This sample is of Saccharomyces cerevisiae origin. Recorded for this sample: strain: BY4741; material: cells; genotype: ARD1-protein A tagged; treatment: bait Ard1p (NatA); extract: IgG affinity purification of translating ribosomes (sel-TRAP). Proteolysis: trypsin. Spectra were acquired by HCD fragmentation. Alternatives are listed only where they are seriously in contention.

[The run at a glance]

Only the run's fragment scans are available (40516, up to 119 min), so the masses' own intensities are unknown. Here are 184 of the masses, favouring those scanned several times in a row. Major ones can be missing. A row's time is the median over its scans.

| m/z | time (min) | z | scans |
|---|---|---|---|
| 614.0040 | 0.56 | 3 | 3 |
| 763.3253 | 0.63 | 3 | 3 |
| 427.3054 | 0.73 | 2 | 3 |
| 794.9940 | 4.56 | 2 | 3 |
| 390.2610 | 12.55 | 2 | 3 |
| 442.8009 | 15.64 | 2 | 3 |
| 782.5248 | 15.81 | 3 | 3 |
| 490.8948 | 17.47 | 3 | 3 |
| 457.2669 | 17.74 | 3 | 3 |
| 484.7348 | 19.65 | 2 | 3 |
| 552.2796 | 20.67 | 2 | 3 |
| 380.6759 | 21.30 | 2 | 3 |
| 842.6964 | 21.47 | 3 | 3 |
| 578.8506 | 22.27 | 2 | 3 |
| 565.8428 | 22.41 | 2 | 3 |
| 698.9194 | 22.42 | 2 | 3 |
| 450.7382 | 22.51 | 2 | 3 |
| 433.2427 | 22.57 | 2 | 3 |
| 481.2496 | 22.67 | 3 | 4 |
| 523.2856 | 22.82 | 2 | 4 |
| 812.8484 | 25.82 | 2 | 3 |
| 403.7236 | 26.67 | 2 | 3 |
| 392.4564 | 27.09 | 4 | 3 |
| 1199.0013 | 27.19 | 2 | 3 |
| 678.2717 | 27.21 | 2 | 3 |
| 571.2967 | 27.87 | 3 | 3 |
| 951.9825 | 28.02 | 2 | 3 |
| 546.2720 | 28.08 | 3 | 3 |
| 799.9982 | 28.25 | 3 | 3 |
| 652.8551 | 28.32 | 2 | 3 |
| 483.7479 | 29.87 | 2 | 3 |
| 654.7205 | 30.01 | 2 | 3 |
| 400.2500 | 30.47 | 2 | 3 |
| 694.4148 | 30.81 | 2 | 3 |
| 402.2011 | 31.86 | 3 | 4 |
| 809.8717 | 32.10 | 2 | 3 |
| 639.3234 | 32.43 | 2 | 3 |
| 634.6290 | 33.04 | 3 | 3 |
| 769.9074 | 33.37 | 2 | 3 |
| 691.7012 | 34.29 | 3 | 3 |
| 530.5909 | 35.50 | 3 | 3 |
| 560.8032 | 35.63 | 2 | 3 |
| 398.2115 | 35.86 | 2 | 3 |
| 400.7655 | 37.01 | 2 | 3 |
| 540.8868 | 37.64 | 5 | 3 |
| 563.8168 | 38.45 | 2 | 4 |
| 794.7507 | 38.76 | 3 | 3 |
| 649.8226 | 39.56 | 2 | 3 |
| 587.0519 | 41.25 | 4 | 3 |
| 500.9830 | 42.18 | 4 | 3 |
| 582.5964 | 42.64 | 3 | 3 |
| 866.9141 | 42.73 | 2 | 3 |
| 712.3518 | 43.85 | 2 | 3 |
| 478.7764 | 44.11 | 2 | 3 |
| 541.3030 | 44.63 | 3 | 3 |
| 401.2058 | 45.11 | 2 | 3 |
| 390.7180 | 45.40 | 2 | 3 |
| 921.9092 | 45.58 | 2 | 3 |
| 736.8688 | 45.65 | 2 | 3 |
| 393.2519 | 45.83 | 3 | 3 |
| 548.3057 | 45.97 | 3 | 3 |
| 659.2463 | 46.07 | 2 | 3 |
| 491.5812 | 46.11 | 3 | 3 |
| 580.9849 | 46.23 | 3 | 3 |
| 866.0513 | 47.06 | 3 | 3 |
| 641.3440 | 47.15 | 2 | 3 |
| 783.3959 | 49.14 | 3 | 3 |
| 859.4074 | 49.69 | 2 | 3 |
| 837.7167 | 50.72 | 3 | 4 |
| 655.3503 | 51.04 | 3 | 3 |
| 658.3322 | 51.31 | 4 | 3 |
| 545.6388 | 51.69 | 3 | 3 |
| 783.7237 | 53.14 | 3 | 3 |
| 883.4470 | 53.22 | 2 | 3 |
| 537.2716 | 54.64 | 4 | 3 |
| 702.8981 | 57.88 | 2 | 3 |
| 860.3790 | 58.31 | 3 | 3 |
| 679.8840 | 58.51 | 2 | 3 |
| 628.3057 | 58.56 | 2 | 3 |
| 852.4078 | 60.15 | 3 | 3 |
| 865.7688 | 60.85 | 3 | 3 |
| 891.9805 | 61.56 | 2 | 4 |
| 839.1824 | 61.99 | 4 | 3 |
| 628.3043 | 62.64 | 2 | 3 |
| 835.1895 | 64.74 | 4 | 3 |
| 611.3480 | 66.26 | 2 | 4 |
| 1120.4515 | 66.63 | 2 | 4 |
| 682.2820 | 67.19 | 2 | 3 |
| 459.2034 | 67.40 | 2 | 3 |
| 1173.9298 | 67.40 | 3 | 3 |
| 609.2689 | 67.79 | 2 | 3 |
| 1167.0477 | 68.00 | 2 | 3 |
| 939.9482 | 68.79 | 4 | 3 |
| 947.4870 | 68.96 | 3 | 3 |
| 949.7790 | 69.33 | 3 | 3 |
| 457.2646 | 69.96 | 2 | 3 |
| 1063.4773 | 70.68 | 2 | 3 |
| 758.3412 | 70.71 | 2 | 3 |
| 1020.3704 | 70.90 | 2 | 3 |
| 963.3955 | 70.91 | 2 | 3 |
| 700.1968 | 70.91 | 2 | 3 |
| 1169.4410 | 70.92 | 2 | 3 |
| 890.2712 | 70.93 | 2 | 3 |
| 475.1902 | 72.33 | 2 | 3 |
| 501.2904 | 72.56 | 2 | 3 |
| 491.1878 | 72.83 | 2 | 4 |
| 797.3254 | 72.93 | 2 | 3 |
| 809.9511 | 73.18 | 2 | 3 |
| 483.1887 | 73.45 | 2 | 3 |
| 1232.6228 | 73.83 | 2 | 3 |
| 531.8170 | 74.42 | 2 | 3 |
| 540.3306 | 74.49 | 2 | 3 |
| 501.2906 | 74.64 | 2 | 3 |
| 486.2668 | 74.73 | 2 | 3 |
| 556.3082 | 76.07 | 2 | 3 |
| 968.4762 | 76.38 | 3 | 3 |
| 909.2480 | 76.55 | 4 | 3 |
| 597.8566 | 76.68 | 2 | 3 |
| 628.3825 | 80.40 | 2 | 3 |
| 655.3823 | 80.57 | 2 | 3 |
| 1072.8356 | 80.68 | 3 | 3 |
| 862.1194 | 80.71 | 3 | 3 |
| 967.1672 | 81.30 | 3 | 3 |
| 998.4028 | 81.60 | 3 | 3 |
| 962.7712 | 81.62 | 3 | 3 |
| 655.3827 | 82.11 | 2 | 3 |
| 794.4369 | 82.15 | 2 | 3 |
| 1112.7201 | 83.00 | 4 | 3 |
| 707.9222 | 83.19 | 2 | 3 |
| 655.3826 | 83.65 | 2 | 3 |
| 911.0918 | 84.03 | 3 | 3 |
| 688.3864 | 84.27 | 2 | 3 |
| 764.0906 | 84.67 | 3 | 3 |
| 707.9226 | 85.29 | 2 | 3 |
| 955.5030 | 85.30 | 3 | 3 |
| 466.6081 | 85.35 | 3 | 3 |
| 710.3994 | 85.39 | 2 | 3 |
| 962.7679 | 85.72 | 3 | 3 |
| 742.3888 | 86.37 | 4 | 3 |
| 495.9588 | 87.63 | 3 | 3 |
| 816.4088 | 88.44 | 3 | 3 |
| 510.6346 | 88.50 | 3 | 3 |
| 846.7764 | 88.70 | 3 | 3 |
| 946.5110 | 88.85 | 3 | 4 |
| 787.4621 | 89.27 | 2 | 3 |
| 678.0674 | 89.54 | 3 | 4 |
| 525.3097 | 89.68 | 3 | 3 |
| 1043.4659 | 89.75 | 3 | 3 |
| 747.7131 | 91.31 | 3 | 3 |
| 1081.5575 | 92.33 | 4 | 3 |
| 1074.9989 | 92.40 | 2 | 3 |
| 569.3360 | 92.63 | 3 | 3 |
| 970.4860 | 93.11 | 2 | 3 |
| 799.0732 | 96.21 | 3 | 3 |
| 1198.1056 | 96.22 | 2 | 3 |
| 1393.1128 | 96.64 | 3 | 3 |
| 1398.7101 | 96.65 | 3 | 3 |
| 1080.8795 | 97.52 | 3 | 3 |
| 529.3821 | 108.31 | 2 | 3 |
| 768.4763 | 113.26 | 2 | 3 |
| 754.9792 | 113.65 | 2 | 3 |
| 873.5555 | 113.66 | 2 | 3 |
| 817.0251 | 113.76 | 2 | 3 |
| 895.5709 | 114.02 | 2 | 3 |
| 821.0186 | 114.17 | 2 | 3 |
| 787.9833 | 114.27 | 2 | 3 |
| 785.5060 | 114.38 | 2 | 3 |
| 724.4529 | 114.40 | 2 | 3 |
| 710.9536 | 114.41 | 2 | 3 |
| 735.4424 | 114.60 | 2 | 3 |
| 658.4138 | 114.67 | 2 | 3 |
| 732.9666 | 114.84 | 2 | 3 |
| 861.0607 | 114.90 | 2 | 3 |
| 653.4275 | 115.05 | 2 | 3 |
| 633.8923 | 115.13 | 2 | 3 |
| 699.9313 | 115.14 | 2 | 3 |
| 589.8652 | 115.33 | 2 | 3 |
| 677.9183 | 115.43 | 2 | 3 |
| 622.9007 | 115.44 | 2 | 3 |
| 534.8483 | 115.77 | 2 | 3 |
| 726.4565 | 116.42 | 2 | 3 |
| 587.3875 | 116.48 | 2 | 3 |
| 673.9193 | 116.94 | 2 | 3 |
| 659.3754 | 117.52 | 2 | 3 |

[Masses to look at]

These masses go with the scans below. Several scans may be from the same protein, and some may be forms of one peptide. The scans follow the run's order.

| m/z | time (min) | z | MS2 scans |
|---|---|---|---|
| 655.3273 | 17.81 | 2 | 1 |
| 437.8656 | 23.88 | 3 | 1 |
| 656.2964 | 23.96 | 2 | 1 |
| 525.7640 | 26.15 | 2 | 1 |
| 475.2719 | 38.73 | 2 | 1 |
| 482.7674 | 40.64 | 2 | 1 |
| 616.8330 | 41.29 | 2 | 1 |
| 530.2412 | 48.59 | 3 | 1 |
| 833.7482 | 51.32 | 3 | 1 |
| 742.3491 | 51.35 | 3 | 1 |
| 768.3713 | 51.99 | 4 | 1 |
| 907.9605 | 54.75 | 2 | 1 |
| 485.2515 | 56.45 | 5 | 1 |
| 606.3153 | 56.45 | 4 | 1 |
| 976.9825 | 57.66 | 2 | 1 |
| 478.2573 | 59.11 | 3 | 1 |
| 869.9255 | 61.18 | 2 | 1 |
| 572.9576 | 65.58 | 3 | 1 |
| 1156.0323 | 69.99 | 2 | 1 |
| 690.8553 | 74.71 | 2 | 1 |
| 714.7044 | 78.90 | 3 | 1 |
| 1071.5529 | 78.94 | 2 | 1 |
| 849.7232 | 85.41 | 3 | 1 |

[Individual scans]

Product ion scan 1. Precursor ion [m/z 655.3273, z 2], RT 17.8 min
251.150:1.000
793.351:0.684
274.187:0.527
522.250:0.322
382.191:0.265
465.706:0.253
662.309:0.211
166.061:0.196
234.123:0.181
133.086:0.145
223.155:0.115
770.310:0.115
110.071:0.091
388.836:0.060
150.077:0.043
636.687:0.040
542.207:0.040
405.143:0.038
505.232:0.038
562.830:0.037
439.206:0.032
Assignments: -
Match: unassigned

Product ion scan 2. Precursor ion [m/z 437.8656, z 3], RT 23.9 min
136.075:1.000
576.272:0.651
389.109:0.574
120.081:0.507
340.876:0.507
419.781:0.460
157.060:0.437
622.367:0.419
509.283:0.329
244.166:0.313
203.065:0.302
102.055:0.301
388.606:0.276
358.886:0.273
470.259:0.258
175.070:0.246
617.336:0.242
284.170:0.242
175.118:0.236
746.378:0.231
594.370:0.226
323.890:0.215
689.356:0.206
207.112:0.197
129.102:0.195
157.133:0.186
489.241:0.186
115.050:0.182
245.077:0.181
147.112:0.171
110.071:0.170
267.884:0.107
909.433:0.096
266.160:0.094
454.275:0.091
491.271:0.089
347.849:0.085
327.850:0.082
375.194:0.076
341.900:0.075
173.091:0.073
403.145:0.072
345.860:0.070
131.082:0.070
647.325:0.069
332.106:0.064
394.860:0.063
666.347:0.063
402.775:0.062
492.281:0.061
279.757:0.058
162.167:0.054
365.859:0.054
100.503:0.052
Assignments:
102.055	imm(E)
110.071	imm(H)
129.102	y(1)-H2O
136.075	imm(Y)
147.112	y(1)
175.070	a(2)
203.065	b(2)
266.160	y(2)-H2O
284.170	y(2)
332.106	b(3)
403.145	b(4)
454.275	y(4)
617.336	y(5)
746.378	y(6)
909.433	y(7)
Match: SDEAYEYGIHK
Confidence: confident

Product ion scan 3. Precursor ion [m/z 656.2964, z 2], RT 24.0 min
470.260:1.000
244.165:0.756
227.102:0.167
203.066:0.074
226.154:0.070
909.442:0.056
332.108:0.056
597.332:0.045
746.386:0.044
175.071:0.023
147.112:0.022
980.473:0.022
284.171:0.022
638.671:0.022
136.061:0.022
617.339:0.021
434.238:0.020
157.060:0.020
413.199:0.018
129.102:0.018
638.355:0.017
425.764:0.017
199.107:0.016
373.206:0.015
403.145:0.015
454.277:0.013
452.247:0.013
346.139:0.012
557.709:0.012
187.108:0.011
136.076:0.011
Same neutral mass as scan 2, at another charge and at about the same time. The peaks in common include scan 2's b(3), b(4), y(1), y(2), y(4), y(5), y(6) and y(7).
Assignments:
129.102	y(1)-H2O
136.076	imm(Y)
147.112	y(1)
175.071	a(2)
203.066	b(2)
284.171	y(2)
332.108	b(3)
403.145	b(4)
454.277	y(4)
617.339	y(5)
746.386	y(6)
909.442	y(7)
980.473	y(8)
Match: SDEAYEYGIHK
Confidence: probable

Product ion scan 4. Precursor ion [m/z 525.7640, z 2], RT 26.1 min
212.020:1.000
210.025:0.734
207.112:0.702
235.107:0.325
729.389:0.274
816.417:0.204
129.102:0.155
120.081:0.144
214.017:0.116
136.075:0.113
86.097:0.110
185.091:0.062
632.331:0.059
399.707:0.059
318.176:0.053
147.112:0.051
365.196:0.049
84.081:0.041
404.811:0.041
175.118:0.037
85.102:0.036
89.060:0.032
Assignments:
84.081	imm(K-NH3)
86.097	imm(L/I)
120.081	imm(F)
129.102	y(1)-H2O
147.112	y(1)
185.091	internal-SP
207.112	a(2)
235.107	b(2)
318.176	y(3)
365.196	y(7)^2+
399.707	y(8)-H2O^2+
632.331	y(6)
729.389	y(7)
816.417	y(8)
Match: SFSPSNLGNK
Confidence: confident

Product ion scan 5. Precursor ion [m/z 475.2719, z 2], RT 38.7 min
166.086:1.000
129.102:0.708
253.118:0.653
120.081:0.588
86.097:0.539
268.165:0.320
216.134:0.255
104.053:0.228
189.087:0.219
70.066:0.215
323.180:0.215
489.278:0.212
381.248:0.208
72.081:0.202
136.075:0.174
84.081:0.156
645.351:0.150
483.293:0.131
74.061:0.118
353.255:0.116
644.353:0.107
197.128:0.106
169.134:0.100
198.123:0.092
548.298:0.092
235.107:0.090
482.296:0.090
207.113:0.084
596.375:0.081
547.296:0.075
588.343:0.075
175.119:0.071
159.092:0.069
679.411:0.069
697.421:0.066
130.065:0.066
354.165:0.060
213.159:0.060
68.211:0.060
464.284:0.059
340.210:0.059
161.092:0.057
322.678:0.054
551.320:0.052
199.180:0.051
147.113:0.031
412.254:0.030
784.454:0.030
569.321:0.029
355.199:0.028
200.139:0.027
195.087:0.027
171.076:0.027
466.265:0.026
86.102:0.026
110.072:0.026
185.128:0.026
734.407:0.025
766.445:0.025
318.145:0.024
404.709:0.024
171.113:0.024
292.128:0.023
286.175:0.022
Assignments:
70.066	imm(P)
72.081	imm(V)
74.061	imm(T)
84.081	imm(K-NH3)
86.097	imm(L/I)
120.081	imm(F)
161.092	internal-TS-CO
166.086	y(1)
169.134	internal-PV-CO
171.076	internal-TS-H2O
171.113	internal-VA
185.128	internal-AL
189.087	internal-TS
197.128	internal-PV
198.123	b(2)-H2O
216.134	b(2)
235.107	y(2)-H2O
253.118	y(2)
268.165	internal-PVA
286.175	internal-ALT
340.210	b(7)-H2O^2+
354.165	y(3)
381.248	internal-PVAL
412.254	b(4)
466.265	p-H2O^2+
482.296	internal-PVALT
483.293	b(5)
596.375	b(6)
679.411	b(7)-H2O
697.421	b(7)
734.407	y(7)
766.445	b(8)-H2O
784.454	b(8)
Match: SKPVALTSF
Confidence: confident

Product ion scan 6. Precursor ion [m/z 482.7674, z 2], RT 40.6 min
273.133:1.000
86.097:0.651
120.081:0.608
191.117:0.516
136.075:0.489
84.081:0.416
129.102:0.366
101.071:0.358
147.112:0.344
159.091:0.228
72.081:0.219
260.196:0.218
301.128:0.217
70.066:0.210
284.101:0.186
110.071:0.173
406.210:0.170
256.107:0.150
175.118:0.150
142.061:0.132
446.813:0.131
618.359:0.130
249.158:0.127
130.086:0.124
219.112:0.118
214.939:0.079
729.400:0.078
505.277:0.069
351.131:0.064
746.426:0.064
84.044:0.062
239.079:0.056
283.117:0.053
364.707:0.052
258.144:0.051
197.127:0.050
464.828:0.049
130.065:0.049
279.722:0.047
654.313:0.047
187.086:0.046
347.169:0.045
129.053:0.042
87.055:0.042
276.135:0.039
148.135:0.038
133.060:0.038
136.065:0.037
Assignments:
72.081	imm(V)
84.044	imm(Q-NH3)
84.081	imm(K-NH3)
86.097	imm(L/I)
101.071	imm(Q)
120.081	imm(F)
129.102	y(1)-H2O
130.086	y(1)-NH3
147.112	y(1)
191.117	a(2)
219.112	b(2)
258.144	y(2)-NH3
347.169	b(3)
406.210	y(3)
505.277	y(4)
618.359	y(5)
729.400	y(6)-NH3
746.426	y(6)
Match: AFQLVMQK
Confidence: confident

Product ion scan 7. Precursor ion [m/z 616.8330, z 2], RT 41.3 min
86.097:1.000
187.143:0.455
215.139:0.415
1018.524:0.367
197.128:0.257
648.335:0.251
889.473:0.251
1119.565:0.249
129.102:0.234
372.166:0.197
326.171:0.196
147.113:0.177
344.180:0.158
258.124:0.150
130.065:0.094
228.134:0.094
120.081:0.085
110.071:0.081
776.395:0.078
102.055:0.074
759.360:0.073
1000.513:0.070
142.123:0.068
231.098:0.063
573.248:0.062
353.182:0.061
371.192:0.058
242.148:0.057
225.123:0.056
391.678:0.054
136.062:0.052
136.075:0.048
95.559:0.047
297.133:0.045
Assignments:
86.097	imm(L/I)
102.055	imm(E)
129.102	y(1)-H2O
147.113	y(1)
187.143	a(2)
197.128	b(2)-H2O
215.139	b(2)
231.098	internal-TE
242.148	internal-LQ
326.171	b(3)-H2O
344.180	b(3)
353.182	internal-ELQ-H2O
371.192	internal-ELQ
648.335	y(5)
759.360	y(6)-NH3
776.395	y(6)
889.473	y(7)
1000.513	y(8)-H2O
1018.524	y(8)
1119.565	y(9)
Match: ITELQLQEMK
Confidence: confident

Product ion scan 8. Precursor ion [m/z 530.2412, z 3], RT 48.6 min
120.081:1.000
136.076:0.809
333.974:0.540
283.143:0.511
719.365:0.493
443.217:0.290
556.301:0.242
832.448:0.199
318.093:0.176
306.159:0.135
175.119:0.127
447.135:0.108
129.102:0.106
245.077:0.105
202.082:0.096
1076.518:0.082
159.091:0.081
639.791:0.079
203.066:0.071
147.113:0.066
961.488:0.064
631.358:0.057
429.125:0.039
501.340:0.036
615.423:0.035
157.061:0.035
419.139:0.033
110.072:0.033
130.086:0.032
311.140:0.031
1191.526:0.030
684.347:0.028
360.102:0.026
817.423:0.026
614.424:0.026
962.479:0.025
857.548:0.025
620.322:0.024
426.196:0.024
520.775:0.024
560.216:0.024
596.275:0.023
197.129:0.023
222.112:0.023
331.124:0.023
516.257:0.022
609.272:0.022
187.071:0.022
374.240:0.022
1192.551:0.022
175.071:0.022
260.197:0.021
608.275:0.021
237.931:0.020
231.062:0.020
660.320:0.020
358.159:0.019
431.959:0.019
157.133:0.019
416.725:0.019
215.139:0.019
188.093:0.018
Assignments:
110.072	imm(H)
120.081	imm(F)
136.076	imm(Y)
175.071	internal-SD-CO
175.119	y(1)
203.066	internal-SD
222.112	y(3)^2+
231.062	internal-DD
245.077	internal-DE
283.143	a(2)
306.159	y(2)
311.140	b(2)
318.093	internal-SDD
358.159	internal-DEL
360.102	internal-DDE
416.725	y(6)^2+
443.217	y(3)
447.135	internal-SDDE
556.301	y(4)
596.275	y(9)^2+
639.791	y(10)^2+
719.365	y(5)
832.448	y(6)
961.488	y(7)
1076.518	y(8)
Match: FYSDDELYIHMR
Confidence: confident

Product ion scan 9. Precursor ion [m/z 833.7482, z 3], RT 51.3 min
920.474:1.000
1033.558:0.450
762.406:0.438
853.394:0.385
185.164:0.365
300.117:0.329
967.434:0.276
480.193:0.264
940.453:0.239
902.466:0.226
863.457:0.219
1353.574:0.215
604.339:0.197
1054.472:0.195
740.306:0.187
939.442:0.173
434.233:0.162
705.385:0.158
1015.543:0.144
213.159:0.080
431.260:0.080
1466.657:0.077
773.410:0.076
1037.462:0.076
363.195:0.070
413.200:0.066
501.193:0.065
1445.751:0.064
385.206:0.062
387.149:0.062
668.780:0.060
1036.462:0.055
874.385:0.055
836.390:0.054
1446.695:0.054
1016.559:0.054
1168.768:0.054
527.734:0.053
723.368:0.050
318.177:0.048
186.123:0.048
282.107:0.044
Assignments:
282.107	internal-PSD-H2O
300.117	internal-PSD
363.195	y(3)
387.149	internal-SPSD
413.200	internal-PSDI
434.233	y(4)
480.193	b(4)
527.734	b(9)^2+
604.339	y(6)
668.780	b(12)-NH3^2+
705.385	y(7)
740.306	b(6)
762.406	y(8)
853.394	b(7)
863.457	y(9)
902.466	y(10)-H2O
920.474	y(10)
939.442	b(18)-H2O^2+
967.434	b(8)
1015.543	y(11)-H2O
1033.558	y(11)
1036.462	b(9)-H2O
1054.472	b(9)
1353.574	b(12)
1445.751	y(15)
1466.657	b(13)
Match: HNNNPYLNSPSDILGTGTGIASTR
Confidence: confident

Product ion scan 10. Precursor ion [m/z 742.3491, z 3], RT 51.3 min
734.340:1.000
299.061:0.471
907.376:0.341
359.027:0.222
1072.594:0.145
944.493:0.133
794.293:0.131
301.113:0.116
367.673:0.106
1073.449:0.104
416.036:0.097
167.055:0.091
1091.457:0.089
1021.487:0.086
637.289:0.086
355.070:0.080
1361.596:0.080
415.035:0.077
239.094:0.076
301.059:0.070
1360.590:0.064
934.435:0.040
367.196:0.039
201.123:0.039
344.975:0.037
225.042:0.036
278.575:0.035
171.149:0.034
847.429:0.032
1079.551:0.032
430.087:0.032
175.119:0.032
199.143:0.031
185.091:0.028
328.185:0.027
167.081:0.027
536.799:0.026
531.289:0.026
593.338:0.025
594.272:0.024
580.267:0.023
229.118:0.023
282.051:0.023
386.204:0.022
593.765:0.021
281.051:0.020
Assignments:
167.081	internal-PS-H2O
175.119	y(1)
185.091	internal-PS
201.123	internal-SI
229.118	internal-DL
367.673	y(8)^2+
580.267	y(6)
593.765	b(10)-H2O^2+
594.272	b(10)-H2O^2+ M+1
637.289	y(7)
734.340	y(8)
794.293	b(6)
847.429	y(9)
907.376	b(7)
1021.487	y(11)
1073.449	b(9)-H2O
1091.457	b(9)
1360.590	b(12)-H2O
1361.596	b(12)-H2O M+1
Match: ERDDYDLPSISSLPGSSSGSR
Confidence: probable

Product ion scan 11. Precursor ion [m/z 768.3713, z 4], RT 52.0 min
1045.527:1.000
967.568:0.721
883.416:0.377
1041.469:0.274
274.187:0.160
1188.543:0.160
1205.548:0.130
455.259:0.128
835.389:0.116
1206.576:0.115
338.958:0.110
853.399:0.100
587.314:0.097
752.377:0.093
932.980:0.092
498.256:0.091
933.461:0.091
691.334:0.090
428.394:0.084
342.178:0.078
Assignments:
274.187	y(2)
587.314	y(12)^2+
691.334	y(7)
752.377	y(15)^2+
835.389	y(9)
883.416	y(17)^2+
1041.469	b(9)-NH3
1045.527	y(11)
1188.543	b(10)-NH3
1205.548	b(10)
Match: QYSVHLTDNFVFDTDNKPIGSGGSSEVR via the M+1 peak
Confidence: probable

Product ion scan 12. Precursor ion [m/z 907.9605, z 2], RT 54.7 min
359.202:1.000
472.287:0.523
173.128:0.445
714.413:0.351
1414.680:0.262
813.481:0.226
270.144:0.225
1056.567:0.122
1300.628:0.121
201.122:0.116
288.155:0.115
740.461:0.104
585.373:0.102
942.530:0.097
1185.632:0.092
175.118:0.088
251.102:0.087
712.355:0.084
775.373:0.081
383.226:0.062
Assignments:
173.128	a(2)
175.118	y(1)
201.122	b(2)
270.144	b(3)-H2O
288.155	b(3)
359.202	y(3)
383.226	b(4)-H2O
472.287	y(4)
585.373	y(5)
714.413	y(6)
813.481	y(7)
942.530	y(8)
1056.567	y(9)
1300.628	y(11)
1414.680	y(12)
Match: SISLNDENEVEILPSR
Confidence: confident

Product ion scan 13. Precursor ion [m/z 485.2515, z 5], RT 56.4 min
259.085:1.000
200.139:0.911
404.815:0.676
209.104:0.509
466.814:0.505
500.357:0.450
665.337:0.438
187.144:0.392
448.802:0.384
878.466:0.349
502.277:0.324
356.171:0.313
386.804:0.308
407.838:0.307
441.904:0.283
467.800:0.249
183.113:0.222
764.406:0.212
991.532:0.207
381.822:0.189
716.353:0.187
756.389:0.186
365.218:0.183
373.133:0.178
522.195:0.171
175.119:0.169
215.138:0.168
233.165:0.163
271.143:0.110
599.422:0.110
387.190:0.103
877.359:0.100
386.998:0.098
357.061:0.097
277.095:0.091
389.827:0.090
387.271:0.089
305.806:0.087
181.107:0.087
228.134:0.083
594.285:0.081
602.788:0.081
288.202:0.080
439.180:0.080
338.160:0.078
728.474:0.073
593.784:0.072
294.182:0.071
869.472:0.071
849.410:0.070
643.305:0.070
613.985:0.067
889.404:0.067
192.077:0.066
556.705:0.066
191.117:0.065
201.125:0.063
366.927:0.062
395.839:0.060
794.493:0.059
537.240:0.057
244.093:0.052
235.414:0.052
Assignments:
183.113	y(3)^2+
200.139	a(2)
228.134	b(2)
294.182	y(2)
356.171	internal-FAH
365.218	y(3)
502.277	y(4)
522.195	internal-PDGDH
613.985	y(16)^3+
665.337	y(5)
716.353	b(13)^2+
764.406	y(6)
991.532	y(8)
Match: NIFAHPDGDHITLLNVYHAFK
Confidence: probable

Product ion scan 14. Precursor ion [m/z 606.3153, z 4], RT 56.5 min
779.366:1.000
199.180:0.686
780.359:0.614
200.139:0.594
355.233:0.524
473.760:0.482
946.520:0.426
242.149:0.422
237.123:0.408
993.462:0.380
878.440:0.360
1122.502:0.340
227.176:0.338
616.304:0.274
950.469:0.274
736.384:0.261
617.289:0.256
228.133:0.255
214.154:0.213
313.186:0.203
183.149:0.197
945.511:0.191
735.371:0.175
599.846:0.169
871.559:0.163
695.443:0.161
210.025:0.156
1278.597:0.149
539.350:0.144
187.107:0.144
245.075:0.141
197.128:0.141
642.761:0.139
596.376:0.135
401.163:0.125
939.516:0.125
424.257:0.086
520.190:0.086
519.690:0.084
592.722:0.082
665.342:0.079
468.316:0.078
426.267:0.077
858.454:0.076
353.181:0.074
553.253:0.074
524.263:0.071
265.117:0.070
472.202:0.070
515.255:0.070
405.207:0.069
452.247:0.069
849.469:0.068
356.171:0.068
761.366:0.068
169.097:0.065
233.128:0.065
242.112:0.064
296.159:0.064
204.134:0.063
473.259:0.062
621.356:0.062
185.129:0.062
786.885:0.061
Assignments:
200.139	a(2)
228.133	b(2)
665.342	y(5)
878.440	y(7)
Match: NIFAHPDGDHITLLNVYHAFK
Confidence: possible

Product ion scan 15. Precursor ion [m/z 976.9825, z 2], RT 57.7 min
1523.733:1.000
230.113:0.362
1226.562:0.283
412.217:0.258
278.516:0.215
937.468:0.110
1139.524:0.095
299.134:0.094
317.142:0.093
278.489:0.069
Assignments:
230.113	b(2)
299.134	b(3)-H2O
317.142	b(3)
412.217	b(4)-H2O
937.468	y(9)
1139.524	y(11)
1226.562	y(12)
1523.733	y(15)
Match: QTSLPSLSSDSSLSMSIGR
Confidence: probable

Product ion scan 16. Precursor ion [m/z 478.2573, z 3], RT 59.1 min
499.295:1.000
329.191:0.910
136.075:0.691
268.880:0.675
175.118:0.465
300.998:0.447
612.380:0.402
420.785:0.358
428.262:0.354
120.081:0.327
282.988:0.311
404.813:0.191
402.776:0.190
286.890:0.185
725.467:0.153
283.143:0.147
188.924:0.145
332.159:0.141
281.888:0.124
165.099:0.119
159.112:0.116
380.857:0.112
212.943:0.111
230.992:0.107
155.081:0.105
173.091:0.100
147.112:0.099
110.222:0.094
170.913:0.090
Assignments:
120.081	imm(F)
136.075	imm(Y)
155.081	internal-PG
165.099	y(3)^2+
175.118	y(1)
283.143	a(2)
329.191	y(3)
428.262	y(4)
499.295	y(5)
612.380	y(6)
725.467	y(7)
Match: YFNDAPLLAVPGR
Confidence: confident

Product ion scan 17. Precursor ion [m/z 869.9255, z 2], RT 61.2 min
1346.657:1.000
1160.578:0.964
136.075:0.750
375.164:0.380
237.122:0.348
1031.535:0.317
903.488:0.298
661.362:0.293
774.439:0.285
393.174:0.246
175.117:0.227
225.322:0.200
Assignments:
136.075	imm(Y)
175.117	y(1)
237.122	a(2)
375.164	b(3)-H2O
393.174	b(3)
661.362	y(6)
774.439	y(7)
903.488	y(8)
1031.535	y(9)
1160.578	y(10)
1346.657	y(11)
Match: YTQWEQEINSLTAR
Confidence: confident

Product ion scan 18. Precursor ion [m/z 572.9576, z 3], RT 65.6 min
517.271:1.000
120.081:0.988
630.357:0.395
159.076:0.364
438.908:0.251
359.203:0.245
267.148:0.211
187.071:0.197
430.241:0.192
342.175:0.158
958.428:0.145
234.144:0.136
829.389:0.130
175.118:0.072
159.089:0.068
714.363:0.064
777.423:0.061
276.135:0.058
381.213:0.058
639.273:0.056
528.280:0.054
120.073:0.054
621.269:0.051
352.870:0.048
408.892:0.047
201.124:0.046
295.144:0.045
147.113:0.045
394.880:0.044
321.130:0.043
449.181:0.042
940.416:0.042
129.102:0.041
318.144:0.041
Assignments:
120.081	imm(F)
159.076	internal-SA
175.118	y(1)
201.124	internal-LS
267.148	a(2)
276.135	internal-FQ
295.144	b(2)
342.175	y(3)-NH3
359.203	y(3)
430.241	y(4)
517.271	y(5)
621.269	b(5)-H2O
630.357	y(6)
639.273	b(5)
777.423	y(7)
Match: FFQSELSTFISAPSR
Confidence: confident
Probable second peptide in the scan: DAEDWFFSK, 2+, precursor 572.75. Ions: y(1) 147.113, b(2) 187.071, y(2) 234.144, y(3) 381.213, y(4) 528.280, y(5) 714.363, y(6) 829.389, y(7) 958.428

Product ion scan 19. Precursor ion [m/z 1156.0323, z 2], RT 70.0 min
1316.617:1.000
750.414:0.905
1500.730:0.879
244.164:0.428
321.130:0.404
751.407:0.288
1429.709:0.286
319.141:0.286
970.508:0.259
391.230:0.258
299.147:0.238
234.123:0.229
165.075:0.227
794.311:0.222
Assignments:
234.123	a(2)
244.164	y(2)
319.141	b(3)
391.230	y(3)
750.414	y(6)
794.311	b(7)-NH3
970.508	y(8)
1316.617	y(12)
1429.709	y(13)
1500.730	y(14)
Match: NFGYDDVALGSSDGYPVYFPK
Confidence: probable

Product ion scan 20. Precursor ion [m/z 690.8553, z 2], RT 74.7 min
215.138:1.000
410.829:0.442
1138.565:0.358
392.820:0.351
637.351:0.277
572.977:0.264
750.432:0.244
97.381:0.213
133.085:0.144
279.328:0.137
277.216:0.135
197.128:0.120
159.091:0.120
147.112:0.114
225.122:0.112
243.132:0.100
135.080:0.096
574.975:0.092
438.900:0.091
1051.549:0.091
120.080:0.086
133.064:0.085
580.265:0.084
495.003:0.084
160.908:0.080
Assignments:
120.080	imm(F)
147.112	y(1)
159.091	imm(W)
215.138	a(2)
225.122	b(2)-H2O
243.132	b(2)
637.351	y(5)
750.432	y(6)
1051.549	y(8)
1138.565	y(9)
Match: EISDWLTFEIK
Confidence: confident

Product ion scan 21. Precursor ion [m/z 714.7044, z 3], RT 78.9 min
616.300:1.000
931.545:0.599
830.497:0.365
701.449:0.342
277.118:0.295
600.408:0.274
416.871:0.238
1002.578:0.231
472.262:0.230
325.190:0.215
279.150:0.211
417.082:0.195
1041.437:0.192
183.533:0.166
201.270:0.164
Assignments:
600.408	y(5)
701.449	y(6)
830.497	y(7)
931.545	y(8)
1002.578	y(9)
1041.437	b(9)
Match: YGINFTSEEVATETLNLLK
Confidence: probable

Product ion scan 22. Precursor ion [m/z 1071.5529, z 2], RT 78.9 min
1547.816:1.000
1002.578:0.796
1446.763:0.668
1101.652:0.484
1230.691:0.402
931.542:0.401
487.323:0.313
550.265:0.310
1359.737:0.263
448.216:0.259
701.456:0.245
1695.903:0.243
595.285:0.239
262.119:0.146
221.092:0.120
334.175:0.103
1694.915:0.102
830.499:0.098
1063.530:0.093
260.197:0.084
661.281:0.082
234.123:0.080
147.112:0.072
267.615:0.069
The same neutral mass as scan 21, in a different charge state and at about the same time. Shared peaks include that scan's y(6), y(7), y(8) and y(9).
Assignments:
147.112	y(1)
221.092	b(2)
234.123	internal-NF-CO
260.197	y(2)
262.119	internal-NF
334.175	b(3)
448.216	b(4)
487.323	y(4)
595.285	b(5)
701.456	y(6)
830.499	y(7)
931.542	y(8)
1002.578	y(9)
1101.652	y(10)
1230.691	y(11)
1359.737	y(12)
1446.763	y(13)
1547.816	y(14)
Match: YGINFTSEEVATETLNLLK
Confidence: confident

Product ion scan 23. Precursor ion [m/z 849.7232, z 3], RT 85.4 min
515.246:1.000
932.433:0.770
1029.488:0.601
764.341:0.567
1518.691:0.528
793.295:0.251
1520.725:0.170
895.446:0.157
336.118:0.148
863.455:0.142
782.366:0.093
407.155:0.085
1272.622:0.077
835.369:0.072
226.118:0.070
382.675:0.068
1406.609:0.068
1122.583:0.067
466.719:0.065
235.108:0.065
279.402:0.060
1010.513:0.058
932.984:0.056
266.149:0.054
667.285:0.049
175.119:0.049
Assignments:
175.119	y(1)
266.149	internal-PPA
382.675	y(6)^2+
466.719	y(8)^2+
515.246	y(9)^2+
667.285	y(5)
764.341	y(6)
835.369	y(7)
863.455	b(8)
932.433	y(8)
1029.488	y(9)
1272.622	b(11)
1518.691	b(13)
Match: LGIDDLVHFDFMDPPAPETMMR
Confidence: probable

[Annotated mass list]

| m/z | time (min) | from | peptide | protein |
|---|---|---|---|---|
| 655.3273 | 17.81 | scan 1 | unlabelled | - |
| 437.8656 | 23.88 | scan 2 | SDEAYEYGIHK | PRP43 |
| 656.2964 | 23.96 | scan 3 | SDEAYEYGIHK | PRP43 |
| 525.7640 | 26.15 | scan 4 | SFSPSNLGNK | YSP2 |
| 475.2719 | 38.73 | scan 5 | SKPVALTSF | RPL3 |
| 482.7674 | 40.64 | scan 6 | AFQLVMQK | RNA14 |
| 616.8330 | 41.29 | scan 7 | ITELQLQEMK | YSP2 |
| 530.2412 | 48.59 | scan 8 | FYSDDELYIHMR | HEL2 |
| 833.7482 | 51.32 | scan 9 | HNNNPYLNSPSDILGTGTGIASTR | PTK2 |
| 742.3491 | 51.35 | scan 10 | ERDDYDLPSISSLPGSSSGSR | HEL2 |
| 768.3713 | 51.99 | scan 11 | QYSVHLTDNFVFDTDNKPIGSGGSSEVR via the M+1 peak | PTK2 |
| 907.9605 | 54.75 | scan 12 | SISLNDENEVEILPSR | PAP2 |
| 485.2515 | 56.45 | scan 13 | NIFAHPDGDHITLLNVYHAFK | PRP43 |
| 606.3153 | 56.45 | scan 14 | NIFAHPDGDHITLLNVYHAFK (uncertain) | PRP43, if the peptide is right |
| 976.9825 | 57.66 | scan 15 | QTSLPSLSSDSSLSMSIGR | HEL2 |
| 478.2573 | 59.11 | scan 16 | YFNDAPLLAVPGR | PRP43 |
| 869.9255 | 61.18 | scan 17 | YTQWEQEINSLTAR | RNA14 |
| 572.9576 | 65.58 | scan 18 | FFQSELSTFISAPSR | HEL2 |
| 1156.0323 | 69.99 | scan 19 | NFGYDDVALGSSDGYPVYFPK | PAP2 |
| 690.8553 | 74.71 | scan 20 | EISDWLTFEIK | PAP2 |
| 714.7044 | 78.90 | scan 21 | YGINFTSEEVATETLNLLK | HEL2 |
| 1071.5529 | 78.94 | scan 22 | YGINFTSEEVATETLNLLK | HEL2 |
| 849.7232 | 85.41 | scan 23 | LGIDDLVHFDFMDPPAPETMMR | PRP43 |

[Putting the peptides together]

- Scans 2, 3, 13, 16 and 23: 4 peptides of Pre-mRNA-splicing factor ATP-dependent RNA helicase PRP43 (PRP43, P53131). These scans cover residues 258-270, 472-493 and 570-601 of its 767 residues. Scan 14 may belong here too.
- Scans 4 and 7: 2 peptides of Membrane-anchored lipid-binding protein YSP2 (YSP2, Q06681). These scans cover residues 570-579 and 1413-1422 of its 1438 residues.
- Scans 6 and 17: 2 peptides of mRNA 3'-end-processing protein RNA14 (RNA14, P25298). These scans cover residues 142-149 and 208-221 of its 677 residues.
- Scans 8, 10, 15, 18, 21 and 22: 5 peptides of E3 ubiquitin-protein ligase HEL2 (HEL2, Q05580). These scans cover residues 133-151, 232-243, 317-331, 335-355 and 456-474 of its 639 residues.
- Scans 9 and 11: 2 peptides of Serine/threonine-protein kinase PTK2/STK2 (PTK2, P47116). These scans cover residues 114-137 and 243-270 of its 818 residues.
- Scans 12, 19 and 20: 3 peptides of Poly(A) RNA polymerase protein 2 (PAP2, P53632). These scans cover residues 37-52, 174-184 and 386-406 of its 584 residues.